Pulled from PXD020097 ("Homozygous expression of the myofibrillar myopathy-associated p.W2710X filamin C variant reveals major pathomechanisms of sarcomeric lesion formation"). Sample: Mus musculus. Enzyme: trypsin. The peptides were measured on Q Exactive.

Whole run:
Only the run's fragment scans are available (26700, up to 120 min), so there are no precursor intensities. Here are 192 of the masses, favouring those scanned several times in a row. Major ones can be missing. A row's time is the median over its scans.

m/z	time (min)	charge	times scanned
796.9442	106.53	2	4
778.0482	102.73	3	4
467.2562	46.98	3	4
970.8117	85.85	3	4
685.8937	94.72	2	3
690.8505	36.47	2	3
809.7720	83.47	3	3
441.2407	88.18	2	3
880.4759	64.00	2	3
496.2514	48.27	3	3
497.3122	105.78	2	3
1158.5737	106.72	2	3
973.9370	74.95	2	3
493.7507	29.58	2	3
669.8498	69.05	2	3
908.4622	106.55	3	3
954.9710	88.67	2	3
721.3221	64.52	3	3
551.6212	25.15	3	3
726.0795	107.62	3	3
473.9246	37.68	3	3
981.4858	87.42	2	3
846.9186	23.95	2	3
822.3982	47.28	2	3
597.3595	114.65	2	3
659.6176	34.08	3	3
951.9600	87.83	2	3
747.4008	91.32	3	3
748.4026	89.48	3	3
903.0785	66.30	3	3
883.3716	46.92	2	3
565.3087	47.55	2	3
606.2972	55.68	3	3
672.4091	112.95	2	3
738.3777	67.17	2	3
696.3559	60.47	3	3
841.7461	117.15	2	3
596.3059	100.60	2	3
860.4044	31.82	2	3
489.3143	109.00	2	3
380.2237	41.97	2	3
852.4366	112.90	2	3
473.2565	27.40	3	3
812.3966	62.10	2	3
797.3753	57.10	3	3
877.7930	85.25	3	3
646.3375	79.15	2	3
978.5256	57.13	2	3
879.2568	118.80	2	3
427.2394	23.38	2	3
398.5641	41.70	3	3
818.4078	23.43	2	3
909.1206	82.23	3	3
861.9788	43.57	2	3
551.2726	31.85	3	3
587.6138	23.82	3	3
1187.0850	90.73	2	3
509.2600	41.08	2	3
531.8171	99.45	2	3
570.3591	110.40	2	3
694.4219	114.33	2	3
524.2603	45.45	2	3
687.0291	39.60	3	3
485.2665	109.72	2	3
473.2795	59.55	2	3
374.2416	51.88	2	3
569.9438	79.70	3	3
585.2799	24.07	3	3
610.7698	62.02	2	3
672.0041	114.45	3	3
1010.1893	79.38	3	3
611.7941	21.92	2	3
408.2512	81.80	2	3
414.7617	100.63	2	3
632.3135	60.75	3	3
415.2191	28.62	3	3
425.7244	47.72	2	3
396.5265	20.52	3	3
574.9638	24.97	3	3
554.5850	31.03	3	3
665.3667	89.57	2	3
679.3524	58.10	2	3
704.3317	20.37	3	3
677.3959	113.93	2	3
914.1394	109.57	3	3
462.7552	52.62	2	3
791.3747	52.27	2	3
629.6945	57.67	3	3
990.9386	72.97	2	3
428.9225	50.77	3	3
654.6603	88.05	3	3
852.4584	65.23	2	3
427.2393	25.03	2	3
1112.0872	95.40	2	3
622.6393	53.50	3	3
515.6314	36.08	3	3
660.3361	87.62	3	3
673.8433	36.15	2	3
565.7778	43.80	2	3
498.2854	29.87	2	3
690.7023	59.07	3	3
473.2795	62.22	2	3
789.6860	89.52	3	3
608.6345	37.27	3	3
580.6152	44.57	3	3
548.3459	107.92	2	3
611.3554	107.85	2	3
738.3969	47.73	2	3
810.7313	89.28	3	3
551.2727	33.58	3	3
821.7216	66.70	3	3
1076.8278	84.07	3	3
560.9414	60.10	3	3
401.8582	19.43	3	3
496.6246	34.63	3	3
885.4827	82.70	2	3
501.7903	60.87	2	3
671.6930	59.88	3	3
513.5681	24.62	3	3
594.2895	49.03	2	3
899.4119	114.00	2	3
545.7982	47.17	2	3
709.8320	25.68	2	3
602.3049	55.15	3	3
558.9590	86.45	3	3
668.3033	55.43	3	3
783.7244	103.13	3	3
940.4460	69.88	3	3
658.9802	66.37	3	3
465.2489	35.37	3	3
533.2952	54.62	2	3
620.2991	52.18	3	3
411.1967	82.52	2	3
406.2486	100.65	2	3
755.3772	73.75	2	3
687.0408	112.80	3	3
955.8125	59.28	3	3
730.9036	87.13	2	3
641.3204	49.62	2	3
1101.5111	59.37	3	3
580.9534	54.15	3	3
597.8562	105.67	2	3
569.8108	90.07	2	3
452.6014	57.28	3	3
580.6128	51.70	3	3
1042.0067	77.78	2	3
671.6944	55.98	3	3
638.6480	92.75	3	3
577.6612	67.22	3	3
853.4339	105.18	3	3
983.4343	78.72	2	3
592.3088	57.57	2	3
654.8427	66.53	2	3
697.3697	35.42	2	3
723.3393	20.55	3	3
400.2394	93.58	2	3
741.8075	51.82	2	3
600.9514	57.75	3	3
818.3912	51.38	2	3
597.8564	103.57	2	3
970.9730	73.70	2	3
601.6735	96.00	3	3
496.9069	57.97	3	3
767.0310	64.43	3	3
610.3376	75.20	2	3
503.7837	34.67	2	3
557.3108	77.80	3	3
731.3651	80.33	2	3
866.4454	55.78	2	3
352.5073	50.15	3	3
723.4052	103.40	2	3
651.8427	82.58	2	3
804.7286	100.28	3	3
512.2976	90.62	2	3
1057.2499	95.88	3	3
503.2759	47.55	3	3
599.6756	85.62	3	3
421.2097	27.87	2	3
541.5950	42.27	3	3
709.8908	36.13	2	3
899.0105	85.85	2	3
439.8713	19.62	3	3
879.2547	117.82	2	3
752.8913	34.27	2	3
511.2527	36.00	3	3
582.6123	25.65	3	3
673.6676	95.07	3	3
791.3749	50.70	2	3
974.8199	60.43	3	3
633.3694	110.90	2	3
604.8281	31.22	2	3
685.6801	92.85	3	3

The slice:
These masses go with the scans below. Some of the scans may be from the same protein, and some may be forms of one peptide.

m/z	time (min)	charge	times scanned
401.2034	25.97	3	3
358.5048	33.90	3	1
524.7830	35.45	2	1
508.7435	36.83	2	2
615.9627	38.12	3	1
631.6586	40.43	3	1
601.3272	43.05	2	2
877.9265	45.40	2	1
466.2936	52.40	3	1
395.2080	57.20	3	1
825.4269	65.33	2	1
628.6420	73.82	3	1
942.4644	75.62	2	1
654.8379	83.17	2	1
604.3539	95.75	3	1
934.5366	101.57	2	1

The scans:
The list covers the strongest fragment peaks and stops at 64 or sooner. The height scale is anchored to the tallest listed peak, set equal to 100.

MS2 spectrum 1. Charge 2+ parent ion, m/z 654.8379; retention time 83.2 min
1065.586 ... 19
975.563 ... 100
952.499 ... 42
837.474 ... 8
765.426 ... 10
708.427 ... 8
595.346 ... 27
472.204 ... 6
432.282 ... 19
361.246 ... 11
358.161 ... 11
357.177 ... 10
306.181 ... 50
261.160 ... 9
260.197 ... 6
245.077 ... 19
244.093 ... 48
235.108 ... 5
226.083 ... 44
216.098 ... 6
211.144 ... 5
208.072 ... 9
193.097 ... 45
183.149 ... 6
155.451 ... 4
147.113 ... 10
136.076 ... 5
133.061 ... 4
Fragment assignments: immonium Y (136.08), y1 (147.11), a2 (216.10), b2-H2O (226.08), YA internal (235.11), b2 (244.09), DE internal (245.08), y2 (260.20), b3 (357.18), IDE internal (358.16), y3 (361.25), y4 (432.28), b4 (472.20), y5 (595.35), y6 (708.43), y7 (837.47), y8 (952.50), y9 (1065.59)
Best match: [Formyl]-SQIDELYATIK, good, 90%
Source protein: Long-chain-fatty-acid--CoA ligase 1 (Acsl1, P41216)

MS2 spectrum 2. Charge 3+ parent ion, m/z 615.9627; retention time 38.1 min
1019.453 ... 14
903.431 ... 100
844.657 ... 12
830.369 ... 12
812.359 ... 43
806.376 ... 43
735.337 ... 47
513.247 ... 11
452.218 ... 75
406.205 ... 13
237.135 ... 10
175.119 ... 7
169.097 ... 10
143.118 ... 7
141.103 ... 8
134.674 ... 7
Fragment assignments: PA-CO internal (141.10), PA internal (169.10), y1 (175.12), b2 (237.14), y4 (406.21), y9 2+ (452.22), b4 (513.25), y7 (735.34), y8 (806.38), b7-H2O (812.36), b7 (830.37), y9 (903.43)
Best match: HVFETESLPASNQSSGR, firm, 99%
Source protein: Xin actin-binding repeat-containing protein 1 (Xirp1, O70373)

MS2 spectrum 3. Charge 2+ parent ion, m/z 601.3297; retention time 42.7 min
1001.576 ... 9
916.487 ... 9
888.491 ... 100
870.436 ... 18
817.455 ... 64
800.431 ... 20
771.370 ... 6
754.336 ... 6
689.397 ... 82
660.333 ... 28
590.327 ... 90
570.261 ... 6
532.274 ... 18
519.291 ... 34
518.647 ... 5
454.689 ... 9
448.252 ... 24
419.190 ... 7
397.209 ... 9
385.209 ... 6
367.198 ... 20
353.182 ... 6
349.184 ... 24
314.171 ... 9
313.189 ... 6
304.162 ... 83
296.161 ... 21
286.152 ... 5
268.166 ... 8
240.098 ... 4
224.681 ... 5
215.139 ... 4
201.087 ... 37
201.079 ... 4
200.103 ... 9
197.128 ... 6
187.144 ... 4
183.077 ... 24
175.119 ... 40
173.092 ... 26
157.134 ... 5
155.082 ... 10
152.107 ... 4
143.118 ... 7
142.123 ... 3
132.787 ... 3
Fragment assignments: a2 (173.09), b2-H2O (183.08), b2 (201.09), b3-H2O (296.16), b3 (314.17), b4-H2O (367.20), b4 (385.21), y6-NH3 (800.43), y6 (817.46), y7 (888.49), y8 (1001.58)
Best match: EALARLE[Carbamidomethyl]QSK, speculative, 20%; EALALRE[Carbamidomethyl]QSK, speculative, 5%
Source protein: Nesprin-2 (Syne2, Q6ZWQ0), if the peptide is right

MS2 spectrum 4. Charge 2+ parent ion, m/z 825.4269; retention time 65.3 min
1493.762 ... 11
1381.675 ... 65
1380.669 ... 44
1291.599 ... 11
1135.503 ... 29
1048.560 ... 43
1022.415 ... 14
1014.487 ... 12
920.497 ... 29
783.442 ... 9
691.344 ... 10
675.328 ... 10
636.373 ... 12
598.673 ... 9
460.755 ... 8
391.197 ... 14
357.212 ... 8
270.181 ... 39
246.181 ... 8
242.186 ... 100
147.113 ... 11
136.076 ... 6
Fragment assignments: immonium Y (136.08), y1 (147.11), a2 (242.19), y2 (246.18), b2 (270.18), b3 (357.21), GGYL internal (391.20), y8 2+ (460.76), y6 (636.37), y7 (783.44), y8 (920.50), b9 (1014.49), y10 (1048.56), b12 (1291.60), y13 (1380.67), y13 isotope (1381.68), y14 (1493.76)
Best match: [Carbamidomethyl]-VLSNMGAHFGGYLVK, fair, 80%
Source protein: Troponin T, slow skeletal muscle (Tnnt1, O88346), if the peptide is right

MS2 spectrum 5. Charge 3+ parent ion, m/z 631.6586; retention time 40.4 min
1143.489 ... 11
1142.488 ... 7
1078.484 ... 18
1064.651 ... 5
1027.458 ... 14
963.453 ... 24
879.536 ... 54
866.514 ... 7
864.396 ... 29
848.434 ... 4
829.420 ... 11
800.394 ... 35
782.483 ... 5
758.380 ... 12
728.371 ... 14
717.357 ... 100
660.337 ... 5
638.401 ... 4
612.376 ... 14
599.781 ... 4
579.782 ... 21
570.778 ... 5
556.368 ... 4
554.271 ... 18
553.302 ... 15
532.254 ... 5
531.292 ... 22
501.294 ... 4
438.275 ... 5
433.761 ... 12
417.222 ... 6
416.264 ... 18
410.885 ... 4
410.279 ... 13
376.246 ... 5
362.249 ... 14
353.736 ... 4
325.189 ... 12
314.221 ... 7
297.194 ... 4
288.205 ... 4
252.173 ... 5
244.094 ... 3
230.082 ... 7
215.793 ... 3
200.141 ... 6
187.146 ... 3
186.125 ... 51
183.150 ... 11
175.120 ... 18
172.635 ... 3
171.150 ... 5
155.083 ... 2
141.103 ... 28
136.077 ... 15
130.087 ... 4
Fragment assignments: immonium Y (136.08), y1 (175.12), b1 (186.13), DQ internal (244.09), y2 (288.21), b2-NH3 (297.19), b2 (314.22), PLN internal (325.19), b6 2+ (376.25), y3 (416.26), b7 2+ (433.76), PLNI internal (438.28), y4 (531.29), PLNID internal (553.30), b5 (638.40), y5 (660.34), y6 (717.36), y7-CH4SO (800.39), y7 (864.40), b7 (866.51), y8-CH4SO (963.45), y8 (1027.46), y9-CH4SO (1078.48), y9 (1142.49)
Best match: [Carbamidomethyl]-KKPLNIDYM[Oxidation]GEDQLR, good, 85%; K[Carbamidomethyl]KPLNIDYM[Oxidation]GEDQLR, speculative, 5%
Source protein: Troponin T, slow skeletal muscle (Tnnt1, O88346)

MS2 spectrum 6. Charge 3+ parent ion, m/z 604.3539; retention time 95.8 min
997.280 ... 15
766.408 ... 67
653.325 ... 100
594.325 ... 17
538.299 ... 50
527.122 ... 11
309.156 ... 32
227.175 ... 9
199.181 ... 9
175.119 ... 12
Fragment assignments: y1 (175.12), a2 (199.18), b2 (227.18), PPN internal (309.16), y4 (538.30), y10 2+ (594.33), y5 (653.33), y6 (766.41)
Best match: LLLQGVPPNIIDSYLR, good, 90%
Source protein: Myosin-binding protein C, slow-type (Mybpc1, A0A571BEN1)

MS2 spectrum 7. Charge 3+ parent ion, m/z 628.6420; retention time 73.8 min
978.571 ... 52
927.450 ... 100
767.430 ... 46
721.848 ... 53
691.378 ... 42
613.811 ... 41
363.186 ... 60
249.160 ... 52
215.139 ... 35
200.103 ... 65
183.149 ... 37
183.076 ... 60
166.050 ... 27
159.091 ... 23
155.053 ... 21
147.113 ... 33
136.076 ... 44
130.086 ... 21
Fragment assignments: y1-NH3 (130.09), y1 (147.11), immonium W (159.09), b2-NH3 (183.08), b2 (200.10), y3 (363.19), y9 2+ (613.81), y11 2+ (721.85), y7 (927.45)
Best match: AQELSEWIH[Carbamidomethyl]QLESEK, speculative, 30%; AQELSEWIHQLE[Carbamidomethyl]SEK, speculative, 5%
Source protein: Troponin T, slow skeletal muscle (Tnnt1, O88346), if the peptide is right

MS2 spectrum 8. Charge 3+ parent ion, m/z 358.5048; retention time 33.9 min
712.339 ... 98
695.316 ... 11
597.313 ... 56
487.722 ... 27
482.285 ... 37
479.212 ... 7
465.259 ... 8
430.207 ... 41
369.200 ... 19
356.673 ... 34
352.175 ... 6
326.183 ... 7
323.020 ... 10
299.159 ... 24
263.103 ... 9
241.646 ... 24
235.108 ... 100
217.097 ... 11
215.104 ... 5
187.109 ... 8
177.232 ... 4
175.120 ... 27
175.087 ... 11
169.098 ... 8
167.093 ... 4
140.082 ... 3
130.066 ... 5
Fragment assignments: y1 (175.12), a2 (187.11), b2 (215.10), DF-CO internal (235.11), y3 2+ (241.65), DF internal (263.10), y4 2+ (299.16), y2-NH3 (352.18), y5 2+ (356.67), y2 (369.20), y6 2+ (430.21), y3-NH3 (465.26), y7-NH3 2+ (479.21), y3 (482.29), y7 2+ (487.72), y4 (597.31), y5-NH3 (695.32), y5 (712.34)
Best match: VDFDDIH[Carbamidomethyl]R, good, 90%
Source protein: Troponin T, slow skeletal muscle (Tnnt1, O88346) (or a close relative)

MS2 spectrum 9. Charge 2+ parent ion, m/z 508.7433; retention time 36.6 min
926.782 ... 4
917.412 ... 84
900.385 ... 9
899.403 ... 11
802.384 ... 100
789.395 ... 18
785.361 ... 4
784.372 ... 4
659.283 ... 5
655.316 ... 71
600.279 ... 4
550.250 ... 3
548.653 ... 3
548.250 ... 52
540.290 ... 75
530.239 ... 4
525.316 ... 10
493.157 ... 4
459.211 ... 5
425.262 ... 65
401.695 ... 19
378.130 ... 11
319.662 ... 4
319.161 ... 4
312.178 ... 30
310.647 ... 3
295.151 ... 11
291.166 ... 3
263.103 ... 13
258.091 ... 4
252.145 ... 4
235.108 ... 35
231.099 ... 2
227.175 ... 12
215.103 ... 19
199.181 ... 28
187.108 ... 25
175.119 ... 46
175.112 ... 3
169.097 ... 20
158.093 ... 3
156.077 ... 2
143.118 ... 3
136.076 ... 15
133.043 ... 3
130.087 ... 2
Against scan 8, this peptide measures about 57.02 Da lighter. Shared peaks include scan 8's b2 and y1. Shifted by that mass, divided by the ion's charge: scan 8's y2 to 312.18, y3 to 425.26, y4 to 540.29, y5 to 655.32, y6 2+ to 401.70.
Fragment assignments: y1-NH3 (158.09), y1 (175.12), a2 (187.11), b2 (215.10), DF-CO internal (235.11), DF internal (263.10), y2-NH3 (295.15), y2 (312.18), DFD internal (378.13), y6 2+ (401.70), y3 (425.26), y7 2+ (459.21), DFDD internal (493.16), y4 (540.29), y5 (655.32), y6-H2O (784.37), y6-NH3 (785.36), y6 (802.38), y7-H2O (899.40), y7-NH3 (900.39), y7 (917.41)
Best match: VDFDDIHR, firm, 99%
Source protein: Troponin T, slow skeletal muscle (Tnnt1, O88346) (or a close relative)

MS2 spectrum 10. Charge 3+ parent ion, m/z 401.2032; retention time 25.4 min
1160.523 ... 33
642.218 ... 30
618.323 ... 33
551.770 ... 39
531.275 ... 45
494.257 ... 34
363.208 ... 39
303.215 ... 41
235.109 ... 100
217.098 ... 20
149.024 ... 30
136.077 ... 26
Compared with scan 8, the neutral mass is about 128.10 Da heavier. Shifted by that mass, divided by the ion's charge: scan 8's y1 to 303.22 (y2 here), y4 2+ to 363.21 (y5 2+ here), y6 2+ to 494.26 (y7 2+ here), y7 2+ to 551.77 (y8 2+ here).
Fragment assignments: y2 (303.22), y5 2+ (363.21), y7 2+ (494.26), y8 2+ (551.77)
Best match: VDFDDIH[Carbamidomethyl]RK, fair, 65%; VDFDD[Carbamidomethyl]IHRK, speculative, 10%
Source protein: Troponin T, slow skeletal muscle (Tnnt1, O88346) (or a close relative), if the peptide is right

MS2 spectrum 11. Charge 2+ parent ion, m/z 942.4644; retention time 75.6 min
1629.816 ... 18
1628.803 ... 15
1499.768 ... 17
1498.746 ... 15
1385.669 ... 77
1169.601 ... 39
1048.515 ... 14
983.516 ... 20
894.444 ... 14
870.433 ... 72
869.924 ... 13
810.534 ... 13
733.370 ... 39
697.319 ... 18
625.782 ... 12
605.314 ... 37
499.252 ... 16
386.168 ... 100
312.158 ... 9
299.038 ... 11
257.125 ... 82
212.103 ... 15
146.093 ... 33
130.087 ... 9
Fragment assignments: y1-NH3 (130.09), b2 (257.13), b3 (386.17), b4 (499.25), y5 (605.31), b6-H2O (697.32), y6 (733.37), y14-NH3 2+ (869.92), y7 (870.43), y8 (983.52), y9 (1169.60), y11 (1385.67), y12 (1498.75)
Best match: [Carbamidomethyl]-AQELSEWIHQLESEK, fair, 75%
Source protein: Troponin T, slow skeletal muscle (Tnnt1, O88346), if the peptide is right

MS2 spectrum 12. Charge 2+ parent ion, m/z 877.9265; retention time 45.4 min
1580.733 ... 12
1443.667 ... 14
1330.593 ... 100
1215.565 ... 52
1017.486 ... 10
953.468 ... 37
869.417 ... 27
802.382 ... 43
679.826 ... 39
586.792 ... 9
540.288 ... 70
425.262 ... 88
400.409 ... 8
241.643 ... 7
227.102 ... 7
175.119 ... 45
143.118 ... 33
Fragment assignments: a1 (143.12), y1 (175.12), PE internal (227.10), y3 (425.26), y4 (540.29), y9 2+ (586.79), y11 2+ (679.83), y6 (802.38), p-NH3 2+ (869.42), b8 (953.47), b10 (1215.57), b11 (1330.59), b12 (1443.67), b13 (1580.73)
Best match: [Carbamidomethyl]-IPEGERVDFDDIHR, tentative, 40%; IPE[Carbamidomethyl]GERVDFDDIHR, speculative, 20%
Source protein: Troponin T, slow skeletal muscle (Tnnt1, O88346), if the peptide is right

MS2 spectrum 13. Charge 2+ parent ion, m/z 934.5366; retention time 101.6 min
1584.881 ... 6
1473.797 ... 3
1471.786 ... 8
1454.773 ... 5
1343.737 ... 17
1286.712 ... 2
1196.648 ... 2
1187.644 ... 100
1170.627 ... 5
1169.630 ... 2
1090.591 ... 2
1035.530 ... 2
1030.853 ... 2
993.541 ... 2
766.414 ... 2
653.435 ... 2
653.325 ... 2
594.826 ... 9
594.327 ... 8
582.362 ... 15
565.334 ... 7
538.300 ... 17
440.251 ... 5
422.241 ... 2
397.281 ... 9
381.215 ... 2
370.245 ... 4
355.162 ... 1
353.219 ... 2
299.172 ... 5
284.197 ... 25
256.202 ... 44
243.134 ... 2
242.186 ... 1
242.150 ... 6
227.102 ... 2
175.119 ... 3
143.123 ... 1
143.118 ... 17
Relative to scan 6, this peptide measures about 57.02 Da heavier. Shared peaks include scan 6's y1, y4, y5, y6 and y10 2+. Shifted by that mass: scan 6's b2 to 284.20.
Fragment assignments: a1 (143.12), y1 (175.12), LQ internal (242.15), a2 (256.20), b2 (284.20), LQG internal (299.17), b3 (397.28), PPNI internal (422.24), y4 (538.30), b5-NH3 (565.33), b5 (582.36), y10 2+ (594.33), y10 2+ isotope (594.83), y5 (653.33), y6 (766.41), y8 (993.54), y9 (1090.59), y10-H2O (1169.63), y10-NH3 (1170.63), y10 (1187.64), y11 (1286.71), y12 (1343.74), y13-NH3 (1454.77), y13 (1471.79), y14 (1584.88)
Best match: [Carbamidomethyl]-LLLQGVPPNIIDSYLR, fair, 70%
Source protein: Myosin-binding protein C, slow-type (Mybpc1, A0A571BEN1), if the peptide is right

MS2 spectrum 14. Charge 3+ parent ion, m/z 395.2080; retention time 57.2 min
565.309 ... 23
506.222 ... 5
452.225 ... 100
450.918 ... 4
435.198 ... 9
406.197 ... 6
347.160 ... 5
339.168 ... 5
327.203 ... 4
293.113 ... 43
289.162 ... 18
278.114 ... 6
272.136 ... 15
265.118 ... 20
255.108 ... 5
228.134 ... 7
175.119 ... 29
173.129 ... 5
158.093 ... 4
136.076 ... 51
Fragment assignments: immonium Y (136.08), y1-NH3 (158.09), y1 (175.12), IN internal (228.13), a2 (265.12), y2-NH3 (272.14), YN internal (278.11), y2 (289.16), b2 (293.11), INV internal (327.20), b3 (406.20), y3-NH3 (435.20), y3 (452.23), y4 (565.31)
Best match: YEINVLYNR, firm, 99%
Source protein: Troponin T, slow skeletal muscle (Tnnt1, O88346)

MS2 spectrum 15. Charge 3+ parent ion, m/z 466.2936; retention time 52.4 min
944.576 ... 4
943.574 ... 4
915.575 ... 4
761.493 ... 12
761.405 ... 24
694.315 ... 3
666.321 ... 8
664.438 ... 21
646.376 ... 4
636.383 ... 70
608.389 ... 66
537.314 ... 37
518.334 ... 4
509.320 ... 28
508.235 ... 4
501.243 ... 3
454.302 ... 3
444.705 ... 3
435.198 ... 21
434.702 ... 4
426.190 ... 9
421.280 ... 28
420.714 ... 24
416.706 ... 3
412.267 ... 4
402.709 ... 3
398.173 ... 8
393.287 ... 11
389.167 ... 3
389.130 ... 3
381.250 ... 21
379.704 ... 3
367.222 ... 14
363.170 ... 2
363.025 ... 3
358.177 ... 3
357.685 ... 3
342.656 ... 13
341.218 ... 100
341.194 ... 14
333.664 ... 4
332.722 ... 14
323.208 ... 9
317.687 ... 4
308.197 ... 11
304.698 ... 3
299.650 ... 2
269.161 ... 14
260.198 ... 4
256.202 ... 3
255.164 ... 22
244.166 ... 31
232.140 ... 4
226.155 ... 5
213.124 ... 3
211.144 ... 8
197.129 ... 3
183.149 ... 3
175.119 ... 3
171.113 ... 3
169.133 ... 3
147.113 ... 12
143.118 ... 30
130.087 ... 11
Fragment assignments: y1-NH3 (130.09), y1 (147.11), PV-CO internal (169.13), y3 2+ (171.11), PL-CO internal (183.15), PV internal (197.13), PL internal (211.14), y2-H2O (226.16), y2 (244.17), b5 2+ (269.16), PPL internal (308.20), y3-H2O (323.21), y6 2+ (332.72), b3 (341.19), y3 (341.22), b7 2+ (367.22), y7 2+ (381.25), PPLI internal (421.28), y4 (454.30), a5 (509.32), PPLIP internal (518.33), b5 (537.31), a6 (608.39), b6 (636.38), y6 (664.44), y7 (761.49), a9 (915.58), b9 (943.57), b9 isotope (944.58)
Best match: PSRPVVPPLIPPK, firm, 99%
Source protein: Troponin T, slow skeletal muscle (Tnnt1, O88346)

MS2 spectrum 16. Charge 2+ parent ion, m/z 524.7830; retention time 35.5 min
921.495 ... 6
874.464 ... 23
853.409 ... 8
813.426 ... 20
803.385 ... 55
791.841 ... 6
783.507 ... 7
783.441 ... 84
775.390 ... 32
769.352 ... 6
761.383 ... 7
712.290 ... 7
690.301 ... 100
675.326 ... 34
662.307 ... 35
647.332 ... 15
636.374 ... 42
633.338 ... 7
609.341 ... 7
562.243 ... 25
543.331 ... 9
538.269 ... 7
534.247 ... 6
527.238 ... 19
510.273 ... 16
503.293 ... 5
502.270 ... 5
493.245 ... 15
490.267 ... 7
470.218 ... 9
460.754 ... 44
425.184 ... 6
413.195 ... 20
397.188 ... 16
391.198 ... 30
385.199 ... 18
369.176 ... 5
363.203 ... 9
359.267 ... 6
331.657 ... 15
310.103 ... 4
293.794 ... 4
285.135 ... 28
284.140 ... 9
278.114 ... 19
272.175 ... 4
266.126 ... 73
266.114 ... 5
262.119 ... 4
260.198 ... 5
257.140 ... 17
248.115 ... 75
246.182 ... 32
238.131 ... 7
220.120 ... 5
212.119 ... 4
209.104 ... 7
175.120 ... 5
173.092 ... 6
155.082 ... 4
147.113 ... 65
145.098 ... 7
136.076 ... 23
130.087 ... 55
Fragment assignments: y1-NH3 (130.09), immonium Y (136.08), y1 (147.11), AH internal (209.10), a3 (238.13), y2 (246.18), b3-H2O (248.12), HF-CO internal (257.14), FGG internal (262.12), b3 (266.13), GGY internal (278.11), HF internal (285.14), y3 (359.27), a4 (385.20), GGYL internal (391.20), b4 (413.20), FGGY internal (425.18), y8 2+ (460.75), b5 (470.22), b6 (527.24), y6 (636.37), a7 (662.31), b7 (690.30), a8 (775.39), y7 (783.44), b8 (803.39)
Best match: GAHFGGYLVK, firm, 99%
Source protein: Troponin T, slow skeletal muscle (Tnnt1, O88346)

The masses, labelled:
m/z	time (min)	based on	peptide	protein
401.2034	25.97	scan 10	VDFDDIH[Carbamidomethyl]RK (uncertain)	Tnnt1 (or a close relative), if the peptide is right
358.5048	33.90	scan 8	VDFDDIH[Carbamidomethyl]R	Tnnt1 (or a close relative)
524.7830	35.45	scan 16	GAHFGGYLVK	Tnnt1
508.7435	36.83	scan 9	VDFDDIHR	Tnnt1 (or a close relative)
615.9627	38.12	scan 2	HVFETESLPASNQSSGR	Xirp1
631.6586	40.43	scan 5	[Carbamidomethyl]-KKPLNIDYM[Oxidation]GEDQLR (site uncertain)	Tnnt1
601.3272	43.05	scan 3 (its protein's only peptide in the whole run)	EALARLE[Carbamidomethyl]QSK (only a guess)	Syne2, if the peptide is right (rests on one peptide)
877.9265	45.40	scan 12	[Carbamidomethyl]-IPEGERVDFDDIHR (only a guess)	Tnnt1, if the peptide is right
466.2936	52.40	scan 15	PSRPVVPPLIPPK	Tnnt1
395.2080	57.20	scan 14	YEINVLYNR	Tnnt1
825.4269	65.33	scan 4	[Carbamidomethyl]-VLSNMGAHFGGYLVK (uncertain)	Tnnt1, if the peptide is right
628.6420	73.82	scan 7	AQELSEWIH[Carbamidomethyl]QLESEK (only a guess)	Tnnt1, if the peptide is right
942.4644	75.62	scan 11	[Carbamidomethyl]-AQELSEWIHQLESEK (uncertain)	Tnnt1, if the peptide is right
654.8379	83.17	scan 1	[Formyl]-SQIDELYATIK	Acsl1
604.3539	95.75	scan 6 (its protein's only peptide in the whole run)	LLLQGVPPNIIDSYLR	Mybpc1 (rests on one peptide)
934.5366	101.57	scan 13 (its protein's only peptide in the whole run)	[Carbamidomethyl]-LLLQGVPPNIIDSYLR (uncertain)	Mybpc1, if the peptide is right (rests on one peptide)

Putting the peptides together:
- Scans 5, 8, 9, 14, 15 and 16: 5 peptides of Troponin T, slow skeletal muscle (Tnnt1, O88346). These scans cover residues 42-54, 61-68, 158-167, 190-204 and 233-241 of its 262 residues. 1 of the peptides could also come from a close relative. Scans 4, 7, 10, 11 and 12 may belong here too.